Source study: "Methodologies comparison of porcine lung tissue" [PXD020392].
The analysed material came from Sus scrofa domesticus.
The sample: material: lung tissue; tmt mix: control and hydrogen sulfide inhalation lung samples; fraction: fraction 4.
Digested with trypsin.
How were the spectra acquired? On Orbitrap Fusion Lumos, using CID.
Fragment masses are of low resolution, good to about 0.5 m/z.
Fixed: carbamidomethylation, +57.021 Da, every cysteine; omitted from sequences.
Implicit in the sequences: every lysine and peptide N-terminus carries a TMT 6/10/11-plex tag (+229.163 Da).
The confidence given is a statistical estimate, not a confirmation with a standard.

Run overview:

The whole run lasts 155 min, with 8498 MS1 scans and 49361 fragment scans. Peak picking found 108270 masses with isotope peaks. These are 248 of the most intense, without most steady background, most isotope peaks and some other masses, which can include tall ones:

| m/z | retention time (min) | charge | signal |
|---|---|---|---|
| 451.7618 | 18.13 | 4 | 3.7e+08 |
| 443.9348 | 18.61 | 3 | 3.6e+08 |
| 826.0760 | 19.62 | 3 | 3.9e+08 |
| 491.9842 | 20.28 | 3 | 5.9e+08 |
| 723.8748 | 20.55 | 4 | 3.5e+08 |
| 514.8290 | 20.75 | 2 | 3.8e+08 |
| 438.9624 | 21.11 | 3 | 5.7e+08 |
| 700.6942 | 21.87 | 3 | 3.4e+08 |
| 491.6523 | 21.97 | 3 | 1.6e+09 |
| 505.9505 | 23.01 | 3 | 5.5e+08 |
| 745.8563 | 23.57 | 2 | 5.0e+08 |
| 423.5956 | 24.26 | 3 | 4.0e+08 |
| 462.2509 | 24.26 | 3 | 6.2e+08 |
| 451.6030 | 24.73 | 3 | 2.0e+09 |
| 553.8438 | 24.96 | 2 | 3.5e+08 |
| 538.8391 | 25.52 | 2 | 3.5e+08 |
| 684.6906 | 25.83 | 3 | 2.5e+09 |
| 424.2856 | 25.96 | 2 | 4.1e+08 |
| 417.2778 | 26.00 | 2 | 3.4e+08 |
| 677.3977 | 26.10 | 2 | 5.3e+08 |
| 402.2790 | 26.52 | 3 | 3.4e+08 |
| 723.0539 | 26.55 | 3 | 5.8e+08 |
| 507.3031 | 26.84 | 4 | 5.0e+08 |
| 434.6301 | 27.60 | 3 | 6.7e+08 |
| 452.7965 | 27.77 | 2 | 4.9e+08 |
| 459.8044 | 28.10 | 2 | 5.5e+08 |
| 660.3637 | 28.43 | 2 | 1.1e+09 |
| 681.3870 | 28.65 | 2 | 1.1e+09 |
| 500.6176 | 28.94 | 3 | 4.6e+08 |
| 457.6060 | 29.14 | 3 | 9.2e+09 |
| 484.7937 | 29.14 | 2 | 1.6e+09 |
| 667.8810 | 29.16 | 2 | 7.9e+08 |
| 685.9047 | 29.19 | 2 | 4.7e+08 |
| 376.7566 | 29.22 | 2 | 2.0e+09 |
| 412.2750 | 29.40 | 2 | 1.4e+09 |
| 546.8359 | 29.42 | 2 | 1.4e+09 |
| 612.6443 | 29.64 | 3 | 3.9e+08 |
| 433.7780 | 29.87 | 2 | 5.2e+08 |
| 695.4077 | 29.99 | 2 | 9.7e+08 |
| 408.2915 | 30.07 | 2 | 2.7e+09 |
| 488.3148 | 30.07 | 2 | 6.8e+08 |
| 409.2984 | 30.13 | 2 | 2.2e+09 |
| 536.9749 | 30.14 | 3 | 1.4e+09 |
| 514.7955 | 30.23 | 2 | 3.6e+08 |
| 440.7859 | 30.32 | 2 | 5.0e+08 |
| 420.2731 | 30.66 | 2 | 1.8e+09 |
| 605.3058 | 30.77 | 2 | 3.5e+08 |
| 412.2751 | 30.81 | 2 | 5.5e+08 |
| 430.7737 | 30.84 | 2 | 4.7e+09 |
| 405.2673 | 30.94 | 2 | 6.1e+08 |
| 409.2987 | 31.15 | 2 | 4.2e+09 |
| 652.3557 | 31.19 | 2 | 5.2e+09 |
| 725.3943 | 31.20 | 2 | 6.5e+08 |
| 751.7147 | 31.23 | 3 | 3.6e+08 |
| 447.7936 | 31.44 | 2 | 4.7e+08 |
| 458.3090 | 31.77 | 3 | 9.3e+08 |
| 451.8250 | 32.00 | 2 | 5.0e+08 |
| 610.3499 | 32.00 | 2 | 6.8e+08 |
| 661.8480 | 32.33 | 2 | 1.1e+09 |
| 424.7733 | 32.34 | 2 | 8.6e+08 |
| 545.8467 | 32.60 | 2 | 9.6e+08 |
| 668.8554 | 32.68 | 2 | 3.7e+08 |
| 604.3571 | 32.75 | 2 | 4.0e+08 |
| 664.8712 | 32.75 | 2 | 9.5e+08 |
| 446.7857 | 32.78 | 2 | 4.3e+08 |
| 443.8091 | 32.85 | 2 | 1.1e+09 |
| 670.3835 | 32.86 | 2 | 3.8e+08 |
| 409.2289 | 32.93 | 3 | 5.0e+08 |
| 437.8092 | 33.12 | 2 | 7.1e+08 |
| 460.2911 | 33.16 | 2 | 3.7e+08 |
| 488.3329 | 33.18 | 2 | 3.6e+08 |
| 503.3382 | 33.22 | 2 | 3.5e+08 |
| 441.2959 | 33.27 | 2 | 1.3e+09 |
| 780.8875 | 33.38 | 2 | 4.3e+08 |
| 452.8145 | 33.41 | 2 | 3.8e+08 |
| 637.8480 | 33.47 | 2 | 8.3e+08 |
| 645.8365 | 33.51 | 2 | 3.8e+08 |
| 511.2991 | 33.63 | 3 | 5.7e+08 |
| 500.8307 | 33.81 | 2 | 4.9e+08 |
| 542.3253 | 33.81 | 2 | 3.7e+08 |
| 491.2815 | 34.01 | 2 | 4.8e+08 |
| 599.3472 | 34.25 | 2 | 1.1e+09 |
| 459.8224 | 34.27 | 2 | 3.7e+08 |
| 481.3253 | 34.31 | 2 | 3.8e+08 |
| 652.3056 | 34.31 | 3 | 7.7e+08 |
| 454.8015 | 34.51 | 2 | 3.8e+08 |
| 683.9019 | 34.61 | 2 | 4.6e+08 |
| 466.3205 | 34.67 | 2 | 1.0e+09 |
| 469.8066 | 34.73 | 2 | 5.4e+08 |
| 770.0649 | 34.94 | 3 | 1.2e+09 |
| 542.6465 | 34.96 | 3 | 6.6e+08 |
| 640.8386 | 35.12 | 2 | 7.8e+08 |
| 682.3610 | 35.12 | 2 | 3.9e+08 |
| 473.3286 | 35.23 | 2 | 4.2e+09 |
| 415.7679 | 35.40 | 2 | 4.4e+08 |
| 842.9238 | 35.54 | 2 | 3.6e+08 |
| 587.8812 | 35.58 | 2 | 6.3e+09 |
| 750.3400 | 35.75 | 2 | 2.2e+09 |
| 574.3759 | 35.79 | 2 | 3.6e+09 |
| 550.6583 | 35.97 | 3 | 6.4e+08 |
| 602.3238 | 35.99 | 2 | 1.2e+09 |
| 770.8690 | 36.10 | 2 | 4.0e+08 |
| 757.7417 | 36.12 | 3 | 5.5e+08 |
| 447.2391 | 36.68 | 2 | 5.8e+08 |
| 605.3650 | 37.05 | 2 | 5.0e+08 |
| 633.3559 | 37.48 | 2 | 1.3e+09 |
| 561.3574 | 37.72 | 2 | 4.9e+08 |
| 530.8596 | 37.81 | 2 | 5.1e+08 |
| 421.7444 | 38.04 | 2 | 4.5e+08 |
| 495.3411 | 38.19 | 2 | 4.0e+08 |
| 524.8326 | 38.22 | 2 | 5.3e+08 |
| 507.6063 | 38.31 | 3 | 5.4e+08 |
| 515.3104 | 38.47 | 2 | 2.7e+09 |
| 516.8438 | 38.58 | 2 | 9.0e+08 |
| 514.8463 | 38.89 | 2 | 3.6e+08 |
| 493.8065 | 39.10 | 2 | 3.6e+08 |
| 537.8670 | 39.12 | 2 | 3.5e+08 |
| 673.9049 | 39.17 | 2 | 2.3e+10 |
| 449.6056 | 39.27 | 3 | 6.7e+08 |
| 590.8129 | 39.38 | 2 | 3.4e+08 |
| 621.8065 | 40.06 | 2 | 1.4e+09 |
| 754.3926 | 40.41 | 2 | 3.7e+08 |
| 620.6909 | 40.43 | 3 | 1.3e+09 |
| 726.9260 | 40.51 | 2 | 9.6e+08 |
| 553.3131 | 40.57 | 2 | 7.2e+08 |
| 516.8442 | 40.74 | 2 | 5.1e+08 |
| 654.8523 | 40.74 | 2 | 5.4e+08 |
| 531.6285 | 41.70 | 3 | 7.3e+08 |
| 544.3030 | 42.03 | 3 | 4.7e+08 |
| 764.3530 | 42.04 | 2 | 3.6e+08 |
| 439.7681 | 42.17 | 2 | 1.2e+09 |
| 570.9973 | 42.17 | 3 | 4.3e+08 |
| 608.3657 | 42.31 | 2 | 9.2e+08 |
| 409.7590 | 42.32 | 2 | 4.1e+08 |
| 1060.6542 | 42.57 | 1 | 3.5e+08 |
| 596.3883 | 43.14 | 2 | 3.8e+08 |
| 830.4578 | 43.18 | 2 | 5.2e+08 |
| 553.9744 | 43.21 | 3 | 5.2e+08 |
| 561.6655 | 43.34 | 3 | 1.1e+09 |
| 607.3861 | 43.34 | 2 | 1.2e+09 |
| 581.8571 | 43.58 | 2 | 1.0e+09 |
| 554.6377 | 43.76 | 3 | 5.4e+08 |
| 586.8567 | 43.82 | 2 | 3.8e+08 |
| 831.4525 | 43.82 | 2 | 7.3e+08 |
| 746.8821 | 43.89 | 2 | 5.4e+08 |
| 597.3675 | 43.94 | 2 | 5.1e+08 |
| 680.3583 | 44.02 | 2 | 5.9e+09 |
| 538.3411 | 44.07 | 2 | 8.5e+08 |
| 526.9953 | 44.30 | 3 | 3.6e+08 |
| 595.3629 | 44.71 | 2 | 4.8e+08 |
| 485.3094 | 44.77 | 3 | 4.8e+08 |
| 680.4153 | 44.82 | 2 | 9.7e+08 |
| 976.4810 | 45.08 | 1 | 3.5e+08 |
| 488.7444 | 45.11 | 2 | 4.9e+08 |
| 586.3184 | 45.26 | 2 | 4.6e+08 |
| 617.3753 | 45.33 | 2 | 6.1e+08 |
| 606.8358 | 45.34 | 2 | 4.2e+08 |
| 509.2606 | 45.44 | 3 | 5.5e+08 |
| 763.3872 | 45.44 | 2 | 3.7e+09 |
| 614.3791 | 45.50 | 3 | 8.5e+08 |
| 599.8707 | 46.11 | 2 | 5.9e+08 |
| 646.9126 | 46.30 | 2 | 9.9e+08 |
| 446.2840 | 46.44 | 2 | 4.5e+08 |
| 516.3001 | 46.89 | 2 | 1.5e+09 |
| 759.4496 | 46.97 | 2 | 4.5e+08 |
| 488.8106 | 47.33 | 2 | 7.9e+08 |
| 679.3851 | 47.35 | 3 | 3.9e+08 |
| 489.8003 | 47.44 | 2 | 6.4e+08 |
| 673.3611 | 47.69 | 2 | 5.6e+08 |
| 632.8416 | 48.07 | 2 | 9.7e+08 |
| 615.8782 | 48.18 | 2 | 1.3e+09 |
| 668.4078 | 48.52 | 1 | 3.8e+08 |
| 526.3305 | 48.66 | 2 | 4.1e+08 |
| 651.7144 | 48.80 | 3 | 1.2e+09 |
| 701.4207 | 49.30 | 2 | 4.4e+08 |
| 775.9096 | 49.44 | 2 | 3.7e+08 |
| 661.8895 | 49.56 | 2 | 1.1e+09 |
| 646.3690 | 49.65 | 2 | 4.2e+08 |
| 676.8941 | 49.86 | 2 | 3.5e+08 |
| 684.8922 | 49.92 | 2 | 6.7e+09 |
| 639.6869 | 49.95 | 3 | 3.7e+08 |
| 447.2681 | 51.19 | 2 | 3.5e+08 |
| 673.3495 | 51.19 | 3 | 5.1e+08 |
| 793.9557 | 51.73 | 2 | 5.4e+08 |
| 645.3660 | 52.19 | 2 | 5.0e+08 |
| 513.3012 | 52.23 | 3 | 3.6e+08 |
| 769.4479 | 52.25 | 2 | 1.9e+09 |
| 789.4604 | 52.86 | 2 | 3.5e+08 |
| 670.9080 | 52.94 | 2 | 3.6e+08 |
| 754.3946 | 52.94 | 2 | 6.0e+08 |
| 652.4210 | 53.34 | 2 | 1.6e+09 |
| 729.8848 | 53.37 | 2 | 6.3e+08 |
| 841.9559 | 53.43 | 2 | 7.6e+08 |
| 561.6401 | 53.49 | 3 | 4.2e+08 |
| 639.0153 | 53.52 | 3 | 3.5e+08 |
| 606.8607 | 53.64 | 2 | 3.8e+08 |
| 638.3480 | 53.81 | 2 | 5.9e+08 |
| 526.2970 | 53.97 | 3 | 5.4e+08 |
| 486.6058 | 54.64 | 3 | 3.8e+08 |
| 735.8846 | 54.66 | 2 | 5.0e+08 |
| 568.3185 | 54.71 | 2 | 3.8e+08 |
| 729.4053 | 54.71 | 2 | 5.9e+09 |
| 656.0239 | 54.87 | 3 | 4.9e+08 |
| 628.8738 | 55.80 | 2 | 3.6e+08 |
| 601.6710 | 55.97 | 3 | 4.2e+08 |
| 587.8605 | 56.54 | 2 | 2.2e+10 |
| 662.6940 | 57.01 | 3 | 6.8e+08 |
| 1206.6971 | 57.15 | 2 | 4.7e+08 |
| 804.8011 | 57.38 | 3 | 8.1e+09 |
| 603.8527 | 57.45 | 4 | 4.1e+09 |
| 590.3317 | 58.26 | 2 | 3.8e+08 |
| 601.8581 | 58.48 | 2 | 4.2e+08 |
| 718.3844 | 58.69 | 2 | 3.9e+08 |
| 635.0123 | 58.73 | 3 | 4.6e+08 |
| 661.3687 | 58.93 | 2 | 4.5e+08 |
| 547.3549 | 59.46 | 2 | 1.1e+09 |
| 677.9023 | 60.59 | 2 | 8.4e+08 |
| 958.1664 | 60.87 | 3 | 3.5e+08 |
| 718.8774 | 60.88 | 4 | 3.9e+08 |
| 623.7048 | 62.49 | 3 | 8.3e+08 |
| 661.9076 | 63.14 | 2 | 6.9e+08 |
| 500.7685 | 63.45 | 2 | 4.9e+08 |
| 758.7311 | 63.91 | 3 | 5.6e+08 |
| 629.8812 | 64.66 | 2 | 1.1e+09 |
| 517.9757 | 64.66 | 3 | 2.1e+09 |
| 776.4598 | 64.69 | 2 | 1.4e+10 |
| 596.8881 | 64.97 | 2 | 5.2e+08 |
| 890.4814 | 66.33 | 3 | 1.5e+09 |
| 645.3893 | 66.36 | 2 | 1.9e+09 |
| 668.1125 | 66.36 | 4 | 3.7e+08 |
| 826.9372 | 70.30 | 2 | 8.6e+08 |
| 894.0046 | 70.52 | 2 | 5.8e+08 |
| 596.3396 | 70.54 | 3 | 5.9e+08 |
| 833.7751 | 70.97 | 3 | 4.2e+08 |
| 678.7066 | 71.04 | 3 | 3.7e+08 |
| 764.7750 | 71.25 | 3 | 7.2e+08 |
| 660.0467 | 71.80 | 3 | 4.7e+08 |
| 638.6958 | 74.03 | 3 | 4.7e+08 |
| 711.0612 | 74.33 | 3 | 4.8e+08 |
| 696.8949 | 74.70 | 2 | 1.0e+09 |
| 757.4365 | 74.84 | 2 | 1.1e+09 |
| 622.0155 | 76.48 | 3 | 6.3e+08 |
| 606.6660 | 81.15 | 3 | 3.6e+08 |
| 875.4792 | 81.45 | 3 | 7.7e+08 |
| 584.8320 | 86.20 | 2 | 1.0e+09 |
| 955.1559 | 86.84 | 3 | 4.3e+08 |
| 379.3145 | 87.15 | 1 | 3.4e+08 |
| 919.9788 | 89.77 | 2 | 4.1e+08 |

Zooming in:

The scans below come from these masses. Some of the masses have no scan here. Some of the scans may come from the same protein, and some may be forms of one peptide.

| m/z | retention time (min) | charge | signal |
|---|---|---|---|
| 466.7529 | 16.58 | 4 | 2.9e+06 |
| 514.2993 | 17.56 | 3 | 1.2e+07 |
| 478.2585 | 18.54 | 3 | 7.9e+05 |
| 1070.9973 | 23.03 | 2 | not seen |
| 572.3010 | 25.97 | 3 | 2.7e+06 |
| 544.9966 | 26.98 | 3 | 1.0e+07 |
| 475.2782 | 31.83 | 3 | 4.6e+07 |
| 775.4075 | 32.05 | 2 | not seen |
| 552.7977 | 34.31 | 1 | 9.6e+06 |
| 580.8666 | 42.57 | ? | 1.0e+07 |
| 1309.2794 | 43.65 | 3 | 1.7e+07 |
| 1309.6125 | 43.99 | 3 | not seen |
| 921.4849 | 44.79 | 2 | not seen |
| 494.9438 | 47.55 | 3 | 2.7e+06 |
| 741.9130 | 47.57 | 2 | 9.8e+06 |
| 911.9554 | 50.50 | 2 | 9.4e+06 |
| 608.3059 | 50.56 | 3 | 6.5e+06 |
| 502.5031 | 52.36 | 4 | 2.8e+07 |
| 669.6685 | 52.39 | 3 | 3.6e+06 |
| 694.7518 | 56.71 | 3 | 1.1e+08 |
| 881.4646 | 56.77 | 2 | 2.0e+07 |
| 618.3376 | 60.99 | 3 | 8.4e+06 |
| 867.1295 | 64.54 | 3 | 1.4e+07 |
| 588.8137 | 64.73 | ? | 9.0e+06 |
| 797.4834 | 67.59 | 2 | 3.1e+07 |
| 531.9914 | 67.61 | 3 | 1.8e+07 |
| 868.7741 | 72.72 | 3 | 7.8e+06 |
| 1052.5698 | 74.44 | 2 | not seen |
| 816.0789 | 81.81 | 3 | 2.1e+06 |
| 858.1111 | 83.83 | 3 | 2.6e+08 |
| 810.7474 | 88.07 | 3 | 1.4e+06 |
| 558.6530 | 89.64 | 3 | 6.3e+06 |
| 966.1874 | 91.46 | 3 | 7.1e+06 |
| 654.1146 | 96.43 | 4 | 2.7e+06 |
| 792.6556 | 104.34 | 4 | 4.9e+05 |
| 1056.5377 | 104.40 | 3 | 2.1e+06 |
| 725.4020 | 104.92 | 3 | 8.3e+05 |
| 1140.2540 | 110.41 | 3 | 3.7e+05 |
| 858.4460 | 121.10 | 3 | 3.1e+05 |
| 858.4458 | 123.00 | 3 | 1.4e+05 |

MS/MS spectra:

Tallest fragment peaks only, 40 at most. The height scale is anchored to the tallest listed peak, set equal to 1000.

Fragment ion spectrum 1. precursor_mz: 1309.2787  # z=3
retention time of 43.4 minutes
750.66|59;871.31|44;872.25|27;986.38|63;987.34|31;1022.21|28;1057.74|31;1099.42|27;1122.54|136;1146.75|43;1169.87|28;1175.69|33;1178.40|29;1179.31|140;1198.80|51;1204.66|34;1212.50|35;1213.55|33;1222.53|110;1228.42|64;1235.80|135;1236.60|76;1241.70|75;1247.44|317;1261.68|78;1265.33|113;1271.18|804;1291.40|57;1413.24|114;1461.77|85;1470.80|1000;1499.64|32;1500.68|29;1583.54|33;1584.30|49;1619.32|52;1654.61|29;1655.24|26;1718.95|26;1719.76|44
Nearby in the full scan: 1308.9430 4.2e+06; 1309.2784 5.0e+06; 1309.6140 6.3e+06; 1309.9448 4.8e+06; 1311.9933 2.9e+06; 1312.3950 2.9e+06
Fragment matches: 986.38 -> y_11 | 987.34 -> y_11 M+1 | 1122.54 -> b_15++ | 1179.31 -> b_16++ | 1212.50 -> y_13-H2O | 1222.53 -> b_29-H2O+++ or b_29-NH3+++ | 1235.80 -> b_17++ | 1247.44 -> b_30+++ | 1265.33 -> b_31-H2O+++ or b_31-NH3+++ | 1271.18 -> y_24++ | 1413.24 -> b_20++ | 1461.77 -> b_21-H2O++ | 1470.80 -> b_21++ | 1619.32 -> b_24++
Best match: KAPEDQEEDEEERAELNQPEDPEAAESSAGAP [0.90]
From: Advanced glycosylation end product-specific receptor (AGER, F6PXJ4) (or a close relative)

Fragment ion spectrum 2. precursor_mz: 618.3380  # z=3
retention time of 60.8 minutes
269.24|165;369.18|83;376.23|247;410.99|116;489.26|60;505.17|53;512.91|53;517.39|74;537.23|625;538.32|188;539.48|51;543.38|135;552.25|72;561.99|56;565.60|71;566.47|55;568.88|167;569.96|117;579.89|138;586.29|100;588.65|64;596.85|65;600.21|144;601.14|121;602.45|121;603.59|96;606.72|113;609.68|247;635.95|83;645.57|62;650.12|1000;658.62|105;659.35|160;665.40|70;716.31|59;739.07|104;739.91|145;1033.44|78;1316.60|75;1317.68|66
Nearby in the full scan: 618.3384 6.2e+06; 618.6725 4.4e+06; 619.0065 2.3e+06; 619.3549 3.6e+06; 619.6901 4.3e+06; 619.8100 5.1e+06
Fragment matches: 269.24 -> y_5++ | 369.18 -> y_3 | 410.99 -> y_8++ | 489.26 -> b_2-NH3 | 537.23 -> y_5 | 538.32 -> y_5 M+1 | 565.60 -> b_8++ | 586.29 -> b_3-NH3 | 600.21 -> b_9-H2O++ | 609.68 -> b_9++ | 650.12 -> b_10-H2O++ | 658.62 -> b_10++ | 665.40 -> y_13-H2O++ | 716.31 -> b_4 | 1033.44 -> b_7 | 1316.60 -> b_10 | 1317.68 -> b_10 M+1
Best match: IYPLSDDPSVPAPPR [0.90]
From: Myoferlin (MYOF, A0A8D1DCJ4)

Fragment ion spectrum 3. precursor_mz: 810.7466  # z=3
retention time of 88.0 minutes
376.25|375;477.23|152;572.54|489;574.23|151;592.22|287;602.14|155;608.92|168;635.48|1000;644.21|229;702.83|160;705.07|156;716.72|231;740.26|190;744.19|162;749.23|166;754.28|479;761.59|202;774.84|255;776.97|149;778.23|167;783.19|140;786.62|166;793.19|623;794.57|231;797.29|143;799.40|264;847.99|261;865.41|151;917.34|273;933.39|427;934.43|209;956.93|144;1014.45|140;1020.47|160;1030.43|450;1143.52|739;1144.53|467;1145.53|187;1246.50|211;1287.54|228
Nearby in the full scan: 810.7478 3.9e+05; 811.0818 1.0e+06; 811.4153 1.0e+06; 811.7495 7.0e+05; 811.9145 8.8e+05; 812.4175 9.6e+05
Fragment matches: 572.54 -> y_11++ | 574.23 -> b_4-H2O or y_5-NH3 | 592.22 -> b_4 | 608.92 -> b_10++ | 635.48 -> b_11-H2O++ | 644.21 -> b_11++ | 740.26 -> b_13-H2O++ | 749.23 -> y_7 or b_13++ | 774.84 -> y_15++ | 778.23 -> b_6-H2O | 865.41 -> b_7-H2O | 933.39 -> y_9 | 934.43 -> y_9 M+1 | 1014.45 -> b_8 | 1143.52 -> y_11 | 1144.53 -> y_11 M+1 | 1287.54 -> b_11
Best match: GGFTFGSMDSAPLPSASFVLGR [0.90]
From: Nuclear pore complex protein Nup153 (NUP153, A0A8D1RD23)

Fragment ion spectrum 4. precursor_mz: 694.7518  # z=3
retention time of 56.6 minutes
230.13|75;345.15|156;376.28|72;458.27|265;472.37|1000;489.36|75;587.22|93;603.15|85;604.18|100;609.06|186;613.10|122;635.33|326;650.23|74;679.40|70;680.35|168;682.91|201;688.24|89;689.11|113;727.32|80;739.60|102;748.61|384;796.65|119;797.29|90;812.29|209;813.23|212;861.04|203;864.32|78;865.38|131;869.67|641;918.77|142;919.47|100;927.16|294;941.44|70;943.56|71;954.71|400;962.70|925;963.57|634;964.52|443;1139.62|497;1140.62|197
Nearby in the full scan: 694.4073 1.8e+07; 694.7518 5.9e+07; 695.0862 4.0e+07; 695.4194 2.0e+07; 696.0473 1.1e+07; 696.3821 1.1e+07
Fragment matches: 230.13 -> y_4++ | 345.15 -> y_3 or b_1 | 472.37 -> b_4++ | 587.22 -> y_5 | 635.33 -> b_7++ | 682.91 -> b_8-H2O++ | 689.11 -> precursor-H2O+++ | 739.60 -> b_9-H2O++ | 748.61 -> b_9++ | 796.65 -> y_12-H2O++ | 812.29 -> b_10++ | 869.67 -> y_13++ or b_11++ | 919.47 -> b_12++ | 941.44 -> y_8 | 943.56 -> b_4 | 954.71 -> b_13++ | 1139.62 -> y_10 | 1140.62 -> y_10 M+1
Best match: DQLKPTQLLQNVAR [0.99]
From: Myoferlin (MYOF, A0A8D1DCJ4)

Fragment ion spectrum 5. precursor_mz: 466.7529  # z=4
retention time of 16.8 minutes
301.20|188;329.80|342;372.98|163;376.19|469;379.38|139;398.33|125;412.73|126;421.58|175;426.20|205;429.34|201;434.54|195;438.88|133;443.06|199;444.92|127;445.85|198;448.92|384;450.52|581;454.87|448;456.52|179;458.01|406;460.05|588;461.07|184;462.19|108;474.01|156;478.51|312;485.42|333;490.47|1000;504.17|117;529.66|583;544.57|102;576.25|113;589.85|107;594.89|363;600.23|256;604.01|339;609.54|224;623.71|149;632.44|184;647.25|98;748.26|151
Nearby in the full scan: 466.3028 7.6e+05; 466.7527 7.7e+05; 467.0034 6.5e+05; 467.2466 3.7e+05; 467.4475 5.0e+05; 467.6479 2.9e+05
Fragment matches: 301.20 -> y_3++ | 329.80 -> y_4++ | 376.19 -> y_1 | 398.33 -> y_5++ | 490.47 -> y_7++ | 504.17 -> y_2 | 576.25 -> b_3 | 604.01 -> b_9++ | 609.54 -> y_9++ | 632.44 -> b_10++ | 647.25 -> b_4 | 748.26 -> b_5
Best match: SCVATHPSHGPQK [0.99]
From: Advanced glycosylation end product-specific receptor (AGER, F6PXJ4)

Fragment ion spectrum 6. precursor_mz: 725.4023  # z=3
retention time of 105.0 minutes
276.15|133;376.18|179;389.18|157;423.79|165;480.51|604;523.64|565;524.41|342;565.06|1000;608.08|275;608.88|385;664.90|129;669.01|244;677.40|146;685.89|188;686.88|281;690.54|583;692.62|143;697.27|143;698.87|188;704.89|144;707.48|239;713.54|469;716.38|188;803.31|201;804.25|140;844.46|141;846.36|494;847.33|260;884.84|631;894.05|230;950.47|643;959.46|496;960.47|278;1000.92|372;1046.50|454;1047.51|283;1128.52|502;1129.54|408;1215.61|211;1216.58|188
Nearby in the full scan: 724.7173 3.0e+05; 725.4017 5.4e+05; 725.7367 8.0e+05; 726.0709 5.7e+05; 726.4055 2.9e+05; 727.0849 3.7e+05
Fragment matches: 276.15 -> y_2 | 389.18 -> y_3 | 423.79 -> b_6++ | 565.06 -> y_10++ | 608.08 -> y_11++ | 664.90 -> y_12++ | 677.40 -> b_11-H2O++ | 803.31 -> y_7 | 846.36 -> b_6 | 847.33 -> b_6 M+1 | 950.47 -> b_16++ | 959.46 -> b_7 | 960.47 -> b_7 M+1 | 1000.92 -> b_17++ | 1046.50 -> b_8 | 1047.51 -> b_8 M+1 | 1128.52 -> y_10 | 1129.54 -> y_10 M+1 | 1215.61 -> y_11 | 1216.58 -> y_11 M+1
Best match: GMIDSLLSPDLLDSVLTR [0.90]
From: Serpin family E member 2 (SERPINE2, A0A8D0MM96)

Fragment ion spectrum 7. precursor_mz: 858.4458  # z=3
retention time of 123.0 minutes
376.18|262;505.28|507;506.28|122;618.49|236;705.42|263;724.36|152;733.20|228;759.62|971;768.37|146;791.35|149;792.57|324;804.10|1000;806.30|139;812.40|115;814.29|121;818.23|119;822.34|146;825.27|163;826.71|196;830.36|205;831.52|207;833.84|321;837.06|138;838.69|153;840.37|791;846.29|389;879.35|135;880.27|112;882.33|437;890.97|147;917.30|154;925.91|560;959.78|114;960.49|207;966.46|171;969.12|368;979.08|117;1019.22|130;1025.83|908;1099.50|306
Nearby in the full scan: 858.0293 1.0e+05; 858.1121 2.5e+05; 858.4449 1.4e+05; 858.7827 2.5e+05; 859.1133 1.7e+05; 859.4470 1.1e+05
Fragment matches: 376.18 -> y_1 | 733.20 -> y_12++ | 768.37 -> y_13++ | 804.10 -> y_14++ | 966.46 -> b_7 | 1099.50 -> b_20++
Best match: LPEQTAPAASAGSQEQASQDK isolated at M+1 [0.30]; or YILANVGDQFCQLVMSEK [0.10]
From: non-specific serine/threonine protein kinase (A0A480QYW9), if the peptide is right

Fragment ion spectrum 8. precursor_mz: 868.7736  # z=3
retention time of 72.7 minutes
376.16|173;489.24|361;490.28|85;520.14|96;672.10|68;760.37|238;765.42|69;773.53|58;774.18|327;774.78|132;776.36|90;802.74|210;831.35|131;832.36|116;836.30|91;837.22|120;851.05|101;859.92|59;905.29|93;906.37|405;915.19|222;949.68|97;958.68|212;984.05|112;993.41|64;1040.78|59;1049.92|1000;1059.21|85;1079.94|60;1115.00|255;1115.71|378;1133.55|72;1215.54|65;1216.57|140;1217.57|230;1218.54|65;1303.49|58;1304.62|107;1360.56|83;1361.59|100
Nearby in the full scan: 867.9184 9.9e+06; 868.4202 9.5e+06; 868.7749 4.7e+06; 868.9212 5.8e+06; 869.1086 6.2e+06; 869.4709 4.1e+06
Fragment matches: 376.16 -> y_1 | 489.24 -> y_2 | 490.28 -> y_2 M+1 | 776.36 -> y_5 | 906.37 -> b_15-H2O++ | 915.19 -> b_15++ | 949.68 -> b_16-H2O++ | 958.68 -> b_16++ | 1049.92 -> b_18-H2O++ | 1115.00 -> b_19++ or y_19++ | 1216.57 -> y_9-H2O | 1217.57 -> y_9-NH3 | 1218.54 -> y_9-NH3 M+1
Best match: M(+15.99)YGSQEGGSIDEDTLSSILK [0.90]
From: Lysophosphatidylcholine acyltransferase 1 (LPCAT1, A0A8D1EH62)

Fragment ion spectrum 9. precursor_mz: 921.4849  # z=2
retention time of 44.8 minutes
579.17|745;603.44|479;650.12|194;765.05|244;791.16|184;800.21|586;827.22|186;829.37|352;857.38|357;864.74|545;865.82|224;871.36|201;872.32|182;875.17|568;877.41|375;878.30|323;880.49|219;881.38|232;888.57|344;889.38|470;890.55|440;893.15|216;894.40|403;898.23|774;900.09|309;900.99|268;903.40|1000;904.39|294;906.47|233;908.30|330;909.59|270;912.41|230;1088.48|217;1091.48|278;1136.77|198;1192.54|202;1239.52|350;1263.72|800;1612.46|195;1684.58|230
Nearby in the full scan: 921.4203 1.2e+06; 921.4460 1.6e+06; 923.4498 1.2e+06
Fragment matches: 579.17 -> b_3 | 603.44 -> y_3 | 650.12 -> b_4 | 906.47 -> y_6 | 912.41 -> precursor-H2O++ | 1091.48 -> y_8 | 1192.54 -> y_9 | 1239.52 -> b_10 | 1263.72 -> y_10
Best match: FSDATGQTSDLNK [0.90]
From: Phosphatidylinositol 4-kinase alpha (A0A480YY06)

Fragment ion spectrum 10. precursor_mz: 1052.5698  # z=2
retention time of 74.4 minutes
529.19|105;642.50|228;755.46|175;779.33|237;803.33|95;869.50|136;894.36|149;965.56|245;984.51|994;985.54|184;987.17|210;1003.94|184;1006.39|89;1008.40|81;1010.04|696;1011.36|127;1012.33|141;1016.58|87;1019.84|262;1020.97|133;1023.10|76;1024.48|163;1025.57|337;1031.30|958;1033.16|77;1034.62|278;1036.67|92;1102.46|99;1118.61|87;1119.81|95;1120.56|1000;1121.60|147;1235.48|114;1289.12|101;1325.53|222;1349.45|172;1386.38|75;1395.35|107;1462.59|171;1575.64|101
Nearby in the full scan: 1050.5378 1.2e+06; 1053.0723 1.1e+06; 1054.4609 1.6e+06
Fragment matches: 529.19 -> b_2 | 642.50 -> b_3 | 755.46 -> b_4 | 779.33 -> y_6 | 869.50 -> b_5 | 894.36 -> y_7 | 984.51 -> b_6 | 985.54 -> b_6 M+1 | 1006.39 -> y_8-NH3 | 1102.46 -> y_9-H2O | 1120.56 -> y_9 | 1121.60 -> y_9 M+1 | 1235.48 -> y_10 | 1325.53 -> b_9 | 1349.45 -> y_11 | 1462.59 -> y_12 | 1575.64 -> y_13
Best match: WLLLNDPEDTSSGAK [0.99]
From: Myoferlin (MYOF, A0A8D1DCJ4)

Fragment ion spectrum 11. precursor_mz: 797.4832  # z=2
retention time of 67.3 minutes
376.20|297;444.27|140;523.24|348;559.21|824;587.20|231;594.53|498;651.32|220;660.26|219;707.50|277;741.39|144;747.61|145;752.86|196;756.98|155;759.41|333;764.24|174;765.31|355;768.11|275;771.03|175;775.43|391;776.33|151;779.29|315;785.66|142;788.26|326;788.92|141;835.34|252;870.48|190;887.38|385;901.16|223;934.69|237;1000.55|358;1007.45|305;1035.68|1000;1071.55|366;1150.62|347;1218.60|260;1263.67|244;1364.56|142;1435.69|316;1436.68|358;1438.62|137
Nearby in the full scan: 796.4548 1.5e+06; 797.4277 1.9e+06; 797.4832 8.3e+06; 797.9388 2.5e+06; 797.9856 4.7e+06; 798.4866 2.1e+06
Fragment matches: 376.20 -> y_1 | 444.27 -> b_2 | 523.24 -> y_2 | 559.21 -> b_3 | 660.26 -> b_4 | 707.50 -> y_4 | 741.39 -> b_5-H2O | 759.41 -> b_5 | 788.26 -> precursor-H2O++ | 835.34 -> y_5 | 870.48 -> b_6-NH3 | 887.38 -> b_6 | 934.69 -> y_6 | 1000.55 -> b_7 | 1035.68 -> y_7 | 1071.55 -> b_8 | 1150.62 -> y_8 | 1218.60 -> b_9 | 1263.67 -> y_9
Best match: TLDTVQLAFK [0.99]
From: Lysophosphatidylcholine acyltransferase 1 (LPCAT1, A0A8D1EH62)

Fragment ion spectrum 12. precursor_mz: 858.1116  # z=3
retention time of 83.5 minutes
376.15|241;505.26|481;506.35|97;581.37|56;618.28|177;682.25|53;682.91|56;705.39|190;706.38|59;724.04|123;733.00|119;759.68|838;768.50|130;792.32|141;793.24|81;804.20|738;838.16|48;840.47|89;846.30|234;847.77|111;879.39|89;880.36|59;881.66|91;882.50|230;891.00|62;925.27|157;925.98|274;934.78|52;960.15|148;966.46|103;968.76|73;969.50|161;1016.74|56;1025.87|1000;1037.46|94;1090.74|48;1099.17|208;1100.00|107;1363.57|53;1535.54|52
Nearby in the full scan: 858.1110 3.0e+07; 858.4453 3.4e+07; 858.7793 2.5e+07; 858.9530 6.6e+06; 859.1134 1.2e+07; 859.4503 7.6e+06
Fragment matches: 376.15 -> y_1 | 724.04 -> y_12-H2O++ | 733.00 -> y_12++ | 759.68 -> y_13-H2O++ or y_13-NH3++ | 768.50 -> y_13++ | 804.20 -> y_14++ | 879.39 -> y_16-NH3++ or y_16-H2O++ | 966.46 -> b_7 | 1037.46 -> b_8 | 1099.17 -> b_20++ | 1535.54 -> y_13
Best match: LPEQTAPAASAGSQEQASQDK [0.60]
From: non-specific serine/threonine protein kinase (A0A480QYW9), if the peptide is right

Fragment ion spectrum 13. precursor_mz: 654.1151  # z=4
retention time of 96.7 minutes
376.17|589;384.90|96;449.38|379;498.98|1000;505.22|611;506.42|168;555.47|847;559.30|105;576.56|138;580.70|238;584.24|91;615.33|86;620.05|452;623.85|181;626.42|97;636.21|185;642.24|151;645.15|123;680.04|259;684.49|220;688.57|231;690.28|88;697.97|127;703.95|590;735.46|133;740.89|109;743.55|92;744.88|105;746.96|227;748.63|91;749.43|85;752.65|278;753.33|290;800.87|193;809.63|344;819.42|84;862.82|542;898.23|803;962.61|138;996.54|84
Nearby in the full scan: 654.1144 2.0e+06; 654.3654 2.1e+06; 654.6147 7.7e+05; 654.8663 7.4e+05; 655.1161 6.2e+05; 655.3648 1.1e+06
Fragment matches: 376.17 -> y_1 | 449.38 -> b_7++ | 498.98 -> b_8++ | 505.22 -> y_2 | 555.47 -> b_9++ | 559.30 -> y_3-NH3 or y_8++ | 584.24 -> b_4 | 620.05 -> b_10++ | 623.85 -> y_9++ | 684.49 -> b_11++ | 688.57 -> y_10++ | 690.28 -> y_4 | 753.33 -> y_11++ | 809.63 -> y_12++ | 819.42 -> y_5 | 862.82 -> b_14++ | 898.23 -> b_15++ | 962.61 -> b_16++ | 996.54 -> b_8
Best match: VAIAALEVLEEENLAENAEK [0.99]
From: Ornithine aminotransferase, mitochondrial (OAT, A0A8D1ZZH0)

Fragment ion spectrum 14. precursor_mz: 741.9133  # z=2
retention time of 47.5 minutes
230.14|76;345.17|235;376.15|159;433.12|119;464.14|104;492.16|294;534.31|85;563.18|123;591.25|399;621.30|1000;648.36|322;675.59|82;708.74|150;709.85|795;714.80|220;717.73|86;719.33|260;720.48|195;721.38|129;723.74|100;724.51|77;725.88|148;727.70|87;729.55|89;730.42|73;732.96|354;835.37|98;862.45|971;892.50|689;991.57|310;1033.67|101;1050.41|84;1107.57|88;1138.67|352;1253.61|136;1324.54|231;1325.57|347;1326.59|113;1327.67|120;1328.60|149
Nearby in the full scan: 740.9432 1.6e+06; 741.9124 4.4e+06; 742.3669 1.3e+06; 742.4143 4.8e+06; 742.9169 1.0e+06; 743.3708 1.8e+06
Fragment matches: 345.17 -> b_1 | 376.15 -> y_1 | 433.12 -> y_2 | 464.14 -> a_2 | 492.16 -> b_2 | 534.31 -> y_3 | 563.18 -> a_3 | 591.25 -> b_3 | 621.30 -> y_4 | 648.36 -> b_4 | 719.33 -> y_5-NH3 or a_5 | 729.55 -> b_5-H2O | 732.96 -> precursor-H2O++ | 835.37 -> y_6 | 862.45 -> b_6 | 892.50 -> y_7 | 991.57 -> y_8 | 1050.41 -> b_8 | 1107.57 -> b_9 | 1138.67 -> y_9
Best match: DFVGVDSTGK [0.99]
From: Translation initiation factor eIF2B subunit gamma (A0A8D1Z8W7)

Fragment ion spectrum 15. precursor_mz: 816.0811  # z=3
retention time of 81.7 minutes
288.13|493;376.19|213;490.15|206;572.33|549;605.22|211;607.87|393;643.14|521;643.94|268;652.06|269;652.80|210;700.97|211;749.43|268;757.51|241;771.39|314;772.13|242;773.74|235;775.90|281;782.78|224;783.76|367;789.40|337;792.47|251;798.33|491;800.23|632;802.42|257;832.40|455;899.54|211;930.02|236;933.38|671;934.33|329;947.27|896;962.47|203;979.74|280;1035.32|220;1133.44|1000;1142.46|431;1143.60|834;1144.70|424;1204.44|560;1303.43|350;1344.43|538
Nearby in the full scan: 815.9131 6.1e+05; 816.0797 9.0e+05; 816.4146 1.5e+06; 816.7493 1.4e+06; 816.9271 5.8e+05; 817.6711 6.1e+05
Compared with scan 3, this peptide measures about 16.00 Da heavier. Shared peaks include scan 3's y_9, y_11 and y_11++. Shifted by that mass, divided by the ion's charge: scan 3's b_11 to 1303.43, y_15++ to 782.78.
Fragment matches: 572.33 -> y_11++ | 607.87 -> y_12++ | 700.97 -> b_12++ | 749.43 -> y_7 | 757.51 -> b_13++ | 773.74 -> y_15-H2O++ or y_15-NH3++ | 782.78 -> y_15++ | 933.38 -> y_9 | 934.33 -> y_9 M+1 | 1143.60 -> y_11 | 1144.70 -> y_11 M+1 | 1303.43 -> b_11
Best match: GGFTFGSM(+15.99)DSAPLPSASFVLGR [0.60]
From: Nuclear pore complex protein Nup153 (NUP153, A0A8D1RD23), if the peptide is right

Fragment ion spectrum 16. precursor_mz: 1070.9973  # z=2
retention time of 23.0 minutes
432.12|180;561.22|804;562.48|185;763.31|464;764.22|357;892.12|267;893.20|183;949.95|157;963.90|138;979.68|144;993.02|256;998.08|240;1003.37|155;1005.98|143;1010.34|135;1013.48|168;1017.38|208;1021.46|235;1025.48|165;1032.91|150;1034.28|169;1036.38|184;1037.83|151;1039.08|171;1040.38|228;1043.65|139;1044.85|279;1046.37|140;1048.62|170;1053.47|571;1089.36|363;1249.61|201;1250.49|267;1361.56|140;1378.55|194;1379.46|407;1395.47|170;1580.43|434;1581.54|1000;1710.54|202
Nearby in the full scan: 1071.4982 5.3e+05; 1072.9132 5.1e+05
Fragment matches: 432.12 -> b_2 | 561.22 -> y_3 | 763.31 -> b_5 | 892.12 -> b_6 | 893.20 -> b_6 M+1 | 1036.38 -> b_8 | 1249.61 -> y_10 | 1361.56 -> y_11-NH3 | 1378.55 -> y_11 | 1580.43 -> b_13
Best match: SDSEDEGSTQEADGQK [0.90]
From: Phosphatidylinositol 4-kinase alpha (A0A480YY06)

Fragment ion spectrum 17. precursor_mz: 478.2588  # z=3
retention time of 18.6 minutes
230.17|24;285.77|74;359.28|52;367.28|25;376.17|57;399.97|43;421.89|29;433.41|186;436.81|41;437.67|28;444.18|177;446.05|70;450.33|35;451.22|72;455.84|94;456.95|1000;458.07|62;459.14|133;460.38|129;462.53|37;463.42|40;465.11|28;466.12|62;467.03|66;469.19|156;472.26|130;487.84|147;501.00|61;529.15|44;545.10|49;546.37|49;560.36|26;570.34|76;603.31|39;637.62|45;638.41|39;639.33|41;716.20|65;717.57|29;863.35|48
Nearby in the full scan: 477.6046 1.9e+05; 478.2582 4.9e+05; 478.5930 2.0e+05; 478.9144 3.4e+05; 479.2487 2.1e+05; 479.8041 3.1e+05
Fragment matches: 376.17 -> y_1 | 433.41 -> y_2 | 444.18 -> y_6++ | 459.14 -> b_3 | 472.26 -> precursor-H2O+++ | 487.84 -> y_7++ | 570.34 -> y_3 | 603.31 -> b_5 | 863.35 -> b_7
Best match: GGDSGLM(+15.99)HGK [0.99]
From: Retinol dehydrogenase 14 (RDH14, A0A8D1DLS4)

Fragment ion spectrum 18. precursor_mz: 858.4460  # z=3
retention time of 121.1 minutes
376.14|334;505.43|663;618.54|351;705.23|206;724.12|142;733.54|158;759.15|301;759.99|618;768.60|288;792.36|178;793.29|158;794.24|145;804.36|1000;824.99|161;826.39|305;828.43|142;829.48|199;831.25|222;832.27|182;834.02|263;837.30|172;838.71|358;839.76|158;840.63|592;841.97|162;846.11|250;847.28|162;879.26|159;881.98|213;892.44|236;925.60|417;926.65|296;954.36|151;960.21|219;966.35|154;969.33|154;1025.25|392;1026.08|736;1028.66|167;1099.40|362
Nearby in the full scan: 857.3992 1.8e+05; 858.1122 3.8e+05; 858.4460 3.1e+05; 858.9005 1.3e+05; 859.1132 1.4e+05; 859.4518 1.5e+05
Fragment matches: none
Best match: none found

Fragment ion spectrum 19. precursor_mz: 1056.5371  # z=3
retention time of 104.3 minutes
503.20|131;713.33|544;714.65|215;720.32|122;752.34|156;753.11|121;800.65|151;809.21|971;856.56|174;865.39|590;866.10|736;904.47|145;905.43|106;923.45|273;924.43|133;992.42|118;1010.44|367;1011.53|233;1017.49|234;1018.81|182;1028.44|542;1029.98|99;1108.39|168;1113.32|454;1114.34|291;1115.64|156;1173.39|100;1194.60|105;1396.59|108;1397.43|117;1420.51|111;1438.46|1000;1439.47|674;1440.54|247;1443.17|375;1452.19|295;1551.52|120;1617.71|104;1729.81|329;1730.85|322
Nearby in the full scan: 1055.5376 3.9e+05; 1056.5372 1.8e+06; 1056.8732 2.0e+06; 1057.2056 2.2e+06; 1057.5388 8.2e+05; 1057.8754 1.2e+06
Fragment matches: 503.20 -> b_3 | 713.33 -> b_5 | 752.34 -> b_13++ | 809.21 -> b_14++ | 856.56 -> b_15-H2O++ | 865.39 -> b_15++ | 923.45 -> b_7 | 924.43 -> b_7 M+1 | 992.42 -> b_8-H2O | 1010.44 -> b_8 | 1011.53 -> b_8 M+1 | 1028.44 -> b_18++ | 1113.32 -> y_10 | 1114.34 -> y_10 M+1 | 1194.60 -> b_10 | 1420.51 -> y_13-H2O | 1438.46 -> y_13 | 1439.47 -> y_13 M+1 | 1452.19 -> b_26++ | 1551.52 -> y_14 | 1729.81 -> b_15 | 1730.85 -> b_15 M+1
Best match: DGTPLPLSPSPVLLLPEVGPEDQGTYSC [0.90]
From: Advanced glycosylation end product-specific receptor (AGER, F6PXJ4)

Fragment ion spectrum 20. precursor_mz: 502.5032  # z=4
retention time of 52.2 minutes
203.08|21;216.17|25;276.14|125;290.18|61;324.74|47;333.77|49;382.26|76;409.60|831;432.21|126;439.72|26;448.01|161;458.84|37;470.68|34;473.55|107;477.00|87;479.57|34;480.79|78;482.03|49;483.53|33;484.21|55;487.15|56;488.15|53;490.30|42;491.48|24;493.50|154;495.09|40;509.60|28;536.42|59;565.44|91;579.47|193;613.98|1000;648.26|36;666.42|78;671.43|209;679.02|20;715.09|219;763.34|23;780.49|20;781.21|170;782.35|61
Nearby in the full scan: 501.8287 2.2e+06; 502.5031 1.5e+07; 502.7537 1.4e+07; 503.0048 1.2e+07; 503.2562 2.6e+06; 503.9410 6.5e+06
Fragment matches: 409.60 -> y_10+++ | 432.21 -> b_2 | 448.01 -> y_11+++ or y_7++ | 477.00 -> y_12+++ | 565.44 -> y_9++ | 579.47 -> b_3 | 613.98 -> y_10++ | 648.26 -> b_4-H2O | 666.42 -> b_4 | 671.43 -> y_11++ | 715.09 -> y_12++ | 763.34 -> b_5-H2O | 781.21 -> b_5 | 782.35 -> b_5 M+1
Best match: DSFSDPYAHVSFLHR [0.99]
From: Myoferlin (MYOF, A0A8D1DCJ4)

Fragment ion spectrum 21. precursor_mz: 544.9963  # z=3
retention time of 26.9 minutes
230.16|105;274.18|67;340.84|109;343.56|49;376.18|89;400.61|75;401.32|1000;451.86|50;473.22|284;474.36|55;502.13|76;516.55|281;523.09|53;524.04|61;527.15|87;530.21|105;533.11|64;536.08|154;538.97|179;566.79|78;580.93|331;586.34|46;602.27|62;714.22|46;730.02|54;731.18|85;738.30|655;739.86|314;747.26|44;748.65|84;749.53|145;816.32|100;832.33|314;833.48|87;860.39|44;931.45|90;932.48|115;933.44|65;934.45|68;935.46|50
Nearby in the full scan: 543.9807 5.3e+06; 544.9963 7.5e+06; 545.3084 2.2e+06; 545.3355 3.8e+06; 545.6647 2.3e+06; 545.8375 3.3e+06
Fragment matches: 343.56 -> b_2++ | 376.18 -> y_1 | 401.32 -> b_3++ | 451.86 -> b_4++ | 473.22 -> y_2 | 516.55 -> b_5++ | 538.97 -> precursor-H2O+++ | 580.93 -> b_6++ | 602.27 -> y_3 | 731.18 -> y_4 | 832.33 -> y_5 | 833.48 -> y_5 M+1
Best match: KVDTEEPK [0.99]
From: Nuclear pore complex protein Nup153 (NUP153, A0A8D1RD23)

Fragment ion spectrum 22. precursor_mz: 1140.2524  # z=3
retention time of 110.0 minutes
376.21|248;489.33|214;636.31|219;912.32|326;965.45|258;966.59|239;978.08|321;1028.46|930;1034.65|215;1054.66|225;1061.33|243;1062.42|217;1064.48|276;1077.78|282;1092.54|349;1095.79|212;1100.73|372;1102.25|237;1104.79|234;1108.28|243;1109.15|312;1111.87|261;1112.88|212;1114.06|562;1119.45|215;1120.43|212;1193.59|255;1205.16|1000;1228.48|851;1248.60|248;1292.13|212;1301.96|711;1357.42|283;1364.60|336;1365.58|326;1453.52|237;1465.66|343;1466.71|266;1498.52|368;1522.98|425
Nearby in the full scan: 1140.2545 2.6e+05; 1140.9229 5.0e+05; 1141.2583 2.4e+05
Fragment matches: 376.21 -> y_1 | 489.33 -> y_2 | 636.31 -> y_3 | 965.45 -> y_6 | 1028.46 -> b_16++ | 1061.33 -> b_7 | 1064.48 -> y_7 | 1111.87 -> b_18-H2O++ | 1114.06 -> y_18++ | 1292.13 -> b_21++ | 1357.42 -> y_22++ | 1364.60 -> y_10 | 1365.58 -> y_10 M+1 | 1465.66 -> y_11 | 1466.71 -> y_11 M+1
Best match: FAQENELMFLETSALTGENVEEAFLK [0.90]
From: RAB4B, member RAS oncogene family (A0A8D0YCS7)

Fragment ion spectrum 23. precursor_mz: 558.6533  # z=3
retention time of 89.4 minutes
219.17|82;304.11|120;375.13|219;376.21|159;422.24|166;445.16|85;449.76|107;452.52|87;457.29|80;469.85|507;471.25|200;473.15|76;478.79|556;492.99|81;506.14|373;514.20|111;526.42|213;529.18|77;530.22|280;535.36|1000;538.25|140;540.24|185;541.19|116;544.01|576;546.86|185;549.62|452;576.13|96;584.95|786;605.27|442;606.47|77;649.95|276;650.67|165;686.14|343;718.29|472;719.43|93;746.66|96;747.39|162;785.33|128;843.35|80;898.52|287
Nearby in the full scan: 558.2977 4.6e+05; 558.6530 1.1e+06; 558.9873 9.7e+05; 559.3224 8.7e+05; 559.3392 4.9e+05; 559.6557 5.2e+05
Fragment matches: 304.11 -> y_2 | 375.13 -> y_3 | 422.24 -> b_6++ | 469.85 -> b_7-H2O++ | 478.79 -> b_7++ | 506.14 -> y_4 | 526.42 -> b_8-H2O++ | 529.18 -> b_3 | 535.36 -> b_8++ | 584.95 -> b_9++ | 605.27 -> y_5 | 686.14 -> b_11++ | 718.29 -> y_6 | 719.43 -> y_6 M+1 | 843.35 -> b_6
Best match: LDAVNTLLVMAER [0.90]
From: Myoferlin (MYOF, A0A8D1DCJ4)

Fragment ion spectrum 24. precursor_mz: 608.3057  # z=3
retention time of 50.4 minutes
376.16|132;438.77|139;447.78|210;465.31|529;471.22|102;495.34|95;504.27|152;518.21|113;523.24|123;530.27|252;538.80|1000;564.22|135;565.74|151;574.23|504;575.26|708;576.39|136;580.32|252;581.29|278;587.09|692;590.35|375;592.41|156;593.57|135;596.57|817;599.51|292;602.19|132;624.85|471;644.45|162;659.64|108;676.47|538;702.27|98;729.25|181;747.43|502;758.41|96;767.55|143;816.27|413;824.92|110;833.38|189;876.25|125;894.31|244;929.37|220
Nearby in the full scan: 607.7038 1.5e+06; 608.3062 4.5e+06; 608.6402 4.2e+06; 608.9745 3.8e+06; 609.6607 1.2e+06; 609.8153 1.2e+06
Fragment matches: 447.78 -> y_8++ | 504.27 -> y_9++ | 518.21 -> y_4 | 538.80 -> b_7++ | 574.23 -> b_8++ | 575.26 -> y_5 | 576.39 -> y_5 M+1 | 624.85 -> b_9++ | 644.45 -> b_10-H2O++ | 676.47 -> y_12++ or y_6 | 702.27 -> b_4 | 747.43 -> y_7 | 758.41 -> b_12-H2O++ | 767.55 -> b_12++ | 816.27 -> b_5 | 824.92 -> b_13++ | 894.31 -> y_8 | 929.37 -> b_6
Best match: EITENLM(+15.99)ATGDLDR [0.99]
From: Lymphocyte cytosolic protein 1 (LCP1, A0A4X1SET8)

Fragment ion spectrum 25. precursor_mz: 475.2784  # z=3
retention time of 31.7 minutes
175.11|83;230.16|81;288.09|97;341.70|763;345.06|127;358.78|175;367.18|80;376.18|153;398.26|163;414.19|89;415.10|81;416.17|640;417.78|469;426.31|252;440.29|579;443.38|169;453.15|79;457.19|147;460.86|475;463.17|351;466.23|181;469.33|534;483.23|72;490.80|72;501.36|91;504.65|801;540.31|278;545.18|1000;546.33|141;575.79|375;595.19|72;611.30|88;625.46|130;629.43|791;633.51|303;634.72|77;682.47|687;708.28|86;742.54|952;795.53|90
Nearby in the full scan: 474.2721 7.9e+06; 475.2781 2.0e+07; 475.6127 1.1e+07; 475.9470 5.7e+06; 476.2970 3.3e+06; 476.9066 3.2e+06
Fragment matches: 175.11 -> y_1 | 341.70 -> y_6++ | 345.06 -> y_3 | 398.26 -> y_7++ or y_4-H2O | 414.19 -> b_2 | 416.17 -> y_4 | 440.29 -> b_6++ | 453.15 -> y_8-H2O++ | 469.33 -> precursor-H2O+++ | 483.23 -> b_3-H2O | 501.36 -> b_3 | 504.65 -> b_7++ | 540.31 -> b_8++ | 545.18 -> y_5 | 546.33 -> y_5 M+1 | 575.79 -> b_9++ | 611.30 -> b_4-H2O | 625.46 -> b_10++ | 629.43 -> b_4 | 682.47 -> y_6 | 742.54 -> b_5 | 795.53 -> y_7
Best match: ALSQIHEAAVR [0.99]
From: Myoferlin (MYOF, A0A8D1DCJ4)

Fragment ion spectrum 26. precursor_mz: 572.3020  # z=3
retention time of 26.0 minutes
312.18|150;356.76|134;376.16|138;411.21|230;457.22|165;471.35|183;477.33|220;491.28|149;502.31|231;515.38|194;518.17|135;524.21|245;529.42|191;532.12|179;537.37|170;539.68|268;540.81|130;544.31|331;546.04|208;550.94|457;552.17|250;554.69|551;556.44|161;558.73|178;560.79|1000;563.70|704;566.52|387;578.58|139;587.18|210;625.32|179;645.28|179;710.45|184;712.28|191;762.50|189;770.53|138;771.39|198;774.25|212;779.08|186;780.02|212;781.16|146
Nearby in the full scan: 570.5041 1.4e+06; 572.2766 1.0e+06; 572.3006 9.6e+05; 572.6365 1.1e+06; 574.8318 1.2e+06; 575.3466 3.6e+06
Fragment matches: 312.18 -> y_2 | 356.76 -> y_6++ | 411.21 -> y_3 | 457.22 -> b_2 | 471.35 -> y_8++ | 502.31 -> b_7++ | 524.21 -> y_4 | 544.31 -> b_3 | 566.52 -> precursor-H2O+++ | 625.32 -> y_5 | 645.28 -> b_4 | 712.28 -> y_6 | 774.25 -> b_5
Best match: QVSTENDSTLVHR [0.99]
From: E3 ubiquitin-protein ligase MYCBP2 (MYCBP2, A0A287AXI4)

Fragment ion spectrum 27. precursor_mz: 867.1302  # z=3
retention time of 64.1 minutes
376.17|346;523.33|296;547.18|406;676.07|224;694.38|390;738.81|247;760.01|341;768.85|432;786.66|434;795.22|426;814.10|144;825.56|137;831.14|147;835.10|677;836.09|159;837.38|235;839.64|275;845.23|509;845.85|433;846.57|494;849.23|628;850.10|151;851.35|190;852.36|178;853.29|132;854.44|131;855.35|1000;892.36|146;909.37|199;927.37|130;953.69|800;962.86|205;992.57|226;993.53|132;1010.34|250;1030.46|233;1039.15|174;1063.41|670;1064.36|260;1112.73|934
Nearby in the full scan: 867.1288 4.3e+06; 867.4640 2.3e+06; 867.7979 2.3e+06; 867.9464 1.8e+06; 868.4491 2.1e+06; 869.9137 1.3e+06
Fragment matches: 376.17 -> y_1 | 523.33 -> y_2 | 547.18 -> b_3 | 694.38 -> y_4 | 738.81 -> b_13++ | 768.85 -> y_12++ | 795.22 -> y_5 or b_14++ | 845.85 -> b_15++ | 892.36 -> y_6-NH3 | 909.37 -> y_6 | 953.69 -> b_17++ | 992.57 -> b_8 or y_7-H2O | 1010.34 -> y_7 | 1039.15 -> b_19++ | 1063.41 -> b_9 | 1064.36 -> b_9 M+1 | 1112.73 -> b_20++
Best match: FGIPSSSSAPSQTLTNTGNFK [0.90]
From: Nuclear pore complex protein Nup153 (NUP153, A0A8D1RD23)

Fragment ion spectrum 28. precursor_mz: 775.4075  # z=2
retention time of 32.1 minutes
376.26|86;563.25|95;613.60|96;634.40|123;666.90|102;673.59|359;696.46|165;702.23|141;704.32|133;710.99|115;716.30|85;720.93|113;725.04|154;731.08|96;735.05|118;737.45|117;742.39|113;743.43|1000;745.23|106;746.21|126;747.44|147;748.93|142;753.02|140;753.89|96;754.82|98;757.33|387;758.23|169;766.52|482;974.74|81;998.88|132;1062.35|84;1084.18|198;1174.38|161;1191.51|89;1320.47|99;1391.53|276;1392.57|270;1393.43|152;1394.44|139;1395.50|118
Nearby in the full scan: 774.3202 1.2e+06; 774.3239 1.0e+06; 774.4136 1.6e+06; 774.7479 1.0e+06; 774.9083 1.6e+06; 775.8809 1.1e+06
Fragment matches: 376.26 -> y_1 | 634.40 -> y_3 | 766.52 -> precursor-H2O++ | 1174.38 -> b_8
Best match: TENLNDEEK [0.90]
From: Lymphocyte cytosolic protein 1 (LCP1, A0A4X1SET8)

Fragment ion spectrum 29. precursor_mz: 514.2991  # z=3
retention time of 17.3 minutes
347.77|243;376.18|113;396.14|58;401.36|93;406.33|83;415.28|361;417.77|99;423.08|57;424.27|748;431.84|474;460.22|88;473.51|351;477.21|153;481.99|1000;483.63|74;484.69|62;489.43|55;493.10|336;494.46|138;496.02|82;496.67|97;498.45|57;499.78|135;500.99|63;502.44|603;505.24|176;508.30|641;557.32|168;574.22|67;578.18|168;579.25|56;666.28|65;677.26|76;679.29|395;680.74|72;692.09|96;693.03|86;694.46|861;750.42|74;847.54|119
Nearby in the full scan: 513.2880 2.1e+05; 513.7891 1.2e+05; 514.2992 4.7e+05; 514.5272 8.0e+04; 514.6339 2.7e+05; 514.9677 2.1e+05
Fragment matches: none
Best match: no peptide assigned

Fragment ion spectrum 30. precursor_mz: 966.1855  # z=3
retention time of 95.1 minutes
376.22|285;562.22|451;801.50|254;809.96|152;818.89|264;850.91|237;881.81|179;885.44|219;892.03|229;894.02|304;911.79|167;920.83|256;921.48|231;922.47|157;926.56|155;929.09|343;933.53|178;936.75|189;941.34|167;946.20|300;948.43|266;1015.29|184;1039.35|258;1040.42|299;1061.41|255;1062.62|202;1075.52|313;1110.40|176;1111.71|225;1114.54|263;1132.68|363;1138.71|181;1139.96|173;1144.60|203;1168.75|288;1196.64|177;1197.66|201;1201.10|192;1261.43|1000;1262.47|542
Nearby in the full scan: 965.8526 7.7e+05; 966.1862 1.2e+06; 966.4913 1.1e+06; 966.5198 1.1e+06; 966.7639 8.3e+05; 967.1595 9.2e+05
Fragment matches: none
Best match: no reliable match

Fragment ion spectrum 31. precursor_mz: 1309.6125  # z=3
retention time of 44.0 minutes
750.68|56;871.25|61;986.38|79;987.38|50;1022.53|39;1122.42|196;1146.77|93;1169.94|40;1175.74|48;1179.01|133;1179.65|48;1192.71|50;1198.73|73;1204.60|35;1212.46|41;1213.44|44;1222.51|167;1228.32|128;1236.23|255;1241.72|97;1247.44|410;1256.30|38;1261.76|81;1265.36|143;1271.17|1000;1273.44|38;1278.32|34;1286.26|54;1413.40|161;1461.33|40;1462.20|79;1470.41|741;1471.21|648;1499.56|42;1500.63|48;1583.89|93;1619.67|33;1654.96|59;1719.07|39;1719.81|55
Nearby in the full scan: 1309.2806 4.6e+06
Fragment matches: 986.38 -> y_11 | 987.38 -> y_11 M+1 | 1022.53 -> b_13++ | 1122.42 -> b_15++ | 1146.77 -> b_26+++ | 1179.01 -> b_16++ | 1212.46 -> y_13-H2O | 1228.32 -> b_29+++ | 1236.23 -> b_17++ | 1247.44 -> b_30+++ | 1271.17 -> y_24++ | 1413.40 -> b_20++ | 1470.41 -> b_21++ | 1500.63 -> b_9 | 1583.89 -> b_23++ | 1654.96 -> b_25++
Best match: KAPEDQEEDEEERAELNQPEDPEAAESSAGAP isolated at M+1 [0.80]; or KAPEDQEEDEEERAELN(+0.98)QPEDPEAAESSAGAP [0.05]
From: Advanced glycosylation end product-specific receptor (AGER, F6PXJ4) (or a close relative)

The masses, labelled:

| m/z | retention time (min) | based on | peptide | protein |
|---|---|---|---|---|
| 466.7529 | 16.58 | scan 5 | SCVATHPSHGPQK | AGER |
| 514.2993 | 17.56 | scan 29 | unlabelled | - |
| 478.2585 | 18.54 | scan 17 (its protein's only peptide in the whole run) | GGDSGLM(+15.99)HGK | RDH14 (rests on one peptide) |
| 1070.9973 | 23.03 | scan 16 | SDSEDEGSTQEADGQK | Phosphatidylinositol 4-kinase alpha (A0A480YY06) |
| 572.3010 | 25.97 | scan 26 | QVSTENDSTLVHR | MYCBP2 |
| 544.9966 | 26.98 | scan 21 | KVDTEEPK | NUP153 |
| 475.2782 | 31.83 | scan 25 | ALSQIHEAAVR | MYOF |
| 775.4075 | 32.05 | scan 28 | TENLNDEEK | LCP1 |
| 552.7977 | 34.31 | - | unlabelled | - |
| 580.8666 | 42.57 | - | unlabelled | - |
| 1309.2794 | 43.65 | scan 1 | KAPEDQEEDEEERAELNQPEDPEAAESSAGAP | AGER (or a close relative) |
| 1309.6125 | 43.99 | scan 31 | KAPEDQEEDEEERAELNQPEDPEAAESSAGAP isolated at M+1 (uncertain) | AGER (or a close relative) |
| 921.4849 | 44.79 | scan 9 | FSDATGQTSDLNK | Phosphatidylinositol 4-kinase alpha (A0A480YY06) |
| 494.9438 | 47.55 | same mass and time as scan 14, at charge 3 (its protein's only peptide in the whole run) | DFVGVDSTGK | Translation initiation factor eIF2B subunit gamma (A0A8D1Z8W7) (rests on one peptide) |
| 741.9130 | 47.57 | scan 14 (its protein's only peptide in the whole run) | DFVGVDSTGK | Translation initiation factor eIF2B subunit gamma (A0A8D1Z8W7) (rests on one peptide) |
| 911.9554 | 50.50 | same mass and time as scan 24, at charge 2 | EITENLM(+15.99)ATGDLDR | LCP1 |
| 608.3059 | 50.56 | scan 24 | EITENLM(+15.99)ATGDLDR | LCP1 |
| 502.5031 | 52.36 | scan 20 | DSFSDPYAHVSFLHR | MYOF |
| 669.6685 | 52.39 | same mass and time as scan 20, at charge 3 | DSFSDPYAHVSFLHR | MYOF |
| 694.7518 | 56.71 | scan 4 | DQLKPTQLLQNVAR | MYOF |
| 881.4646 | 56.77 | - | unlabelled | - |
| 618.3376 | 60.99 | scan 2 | IYPLSDDPSVPAPPR | MYOF |
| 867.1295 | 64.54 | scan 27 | FGIPSSSSAPSQTLTNTGNFK | NUP153 |
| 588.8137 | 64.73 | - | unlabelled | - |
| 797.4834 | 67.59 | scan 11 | TLDTVQLAFK | LPCAT1 |
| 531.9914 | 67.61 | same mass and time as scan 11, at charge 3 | TLDTVQLAFK | LPCAT1 |
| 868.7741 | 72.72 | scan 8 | M(+15.99)YGSQEGGSIDEDTLSSILK | LPCAT1 |
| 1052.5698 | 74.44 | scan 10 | WLLLNDPEDTSSGAK | MYOF |
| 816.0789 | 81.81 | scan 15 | GGFTFGSM(+15.99)DSAPLPSASFVLGR (uncertain) | NUP153, if the peptide is right |
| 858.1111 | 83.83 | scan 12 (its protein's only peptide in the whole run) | LPEQTAPAASAGSQEQASQDK (uncertain) | non-specific serine/threonine protein kinase (A0A480QYW9), if the peptide is right (rests on one peptide) |
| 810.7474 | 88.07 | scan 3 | GGFTFGSMDSAPLPSASFVLGR | NUP153 |
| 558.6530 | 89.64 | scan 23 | LDAVNTLLVMAER | MYOF |
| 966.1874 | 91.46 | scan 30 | unlabelled | - |
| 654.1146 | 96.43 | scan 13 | VAIAALEVLEEENLAENAEK | OAT |
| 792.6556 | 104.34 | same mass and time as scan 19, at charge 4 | DGTPLPLSPSPVLLLPEVGPEDQGTYSC | AGER |
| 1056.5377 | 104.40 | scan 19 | DGTPLPLSPSPVLLLPEVGPEDQGTYSC | AGER |
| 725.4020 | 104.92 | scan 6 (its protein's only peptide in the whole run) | GMIDSLLSPDLLDSVLTR | SERPINE2 (rests on one peptide) |
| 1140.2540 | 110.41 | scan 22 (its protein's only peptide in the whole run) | FAQENELMFLETSALTGENVEEAFLK | RAB4B, member RAS oncogene family (A0A8D0YCS7) (rests on one peptide) |
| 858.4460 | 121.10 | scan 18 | unlabelled | - |
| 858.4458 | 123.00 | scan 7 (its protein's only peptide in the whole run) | LPEQTAPAASAGSQEQASQDK isolated at M+1 (only a guess) | non-specific serine/threonine protein kinase (A0A480QYW9), if the peptide is right (rests on one peptide) |

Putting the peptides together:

- Scans 1, 5, 19 and 31: 3 peptides of Advanced glycosylation end product-specific receptor (AGER, F6PXJ4). These scans cover residues 356-394 and 456-487 of its 487 residues. 1 of the peptides could also come from a close relative.
- Scans 2, 4, 10, 20, 23 and 25: 6 peptides of Myoferlin (MYOF, A0A8D1DCJ4). These scans cover residues 299-313, 654-666, 729-739, 1157-1171, 1526-1540 and 1669-1682 of its 2182 residues.
- Scans 3, 21 and 27: 3 peptides of Nuclear pore complex protein Nup153 (NUP153, A0A8D1RD23). These scans cover residues 903-923, 1080-1101 and 1120-1127 of its 1474 residues. Scan 15 may belong here too.
- Scans 8 and 11: 2 peptides of Lysophosphatidylcholine acyltransferase 1 (LPCAT1, A0A8D1EH62). These scans cover residues 417-446 of its 534 residues.
- Scans 9 and 16: 2 peptides of Phosphatidylinositol 4-kinase alpha (A0A480YY06). These scans cover residues 1157-1169 and 1824-1839 of its 2100 residues.
- Scans 24 and 28: 2 peptides of Lymphocyte cytosolic protein 1 (LCP1, A0A4X1SET8). These scans cover residues 92-105 and 620-628 of its 676 residues.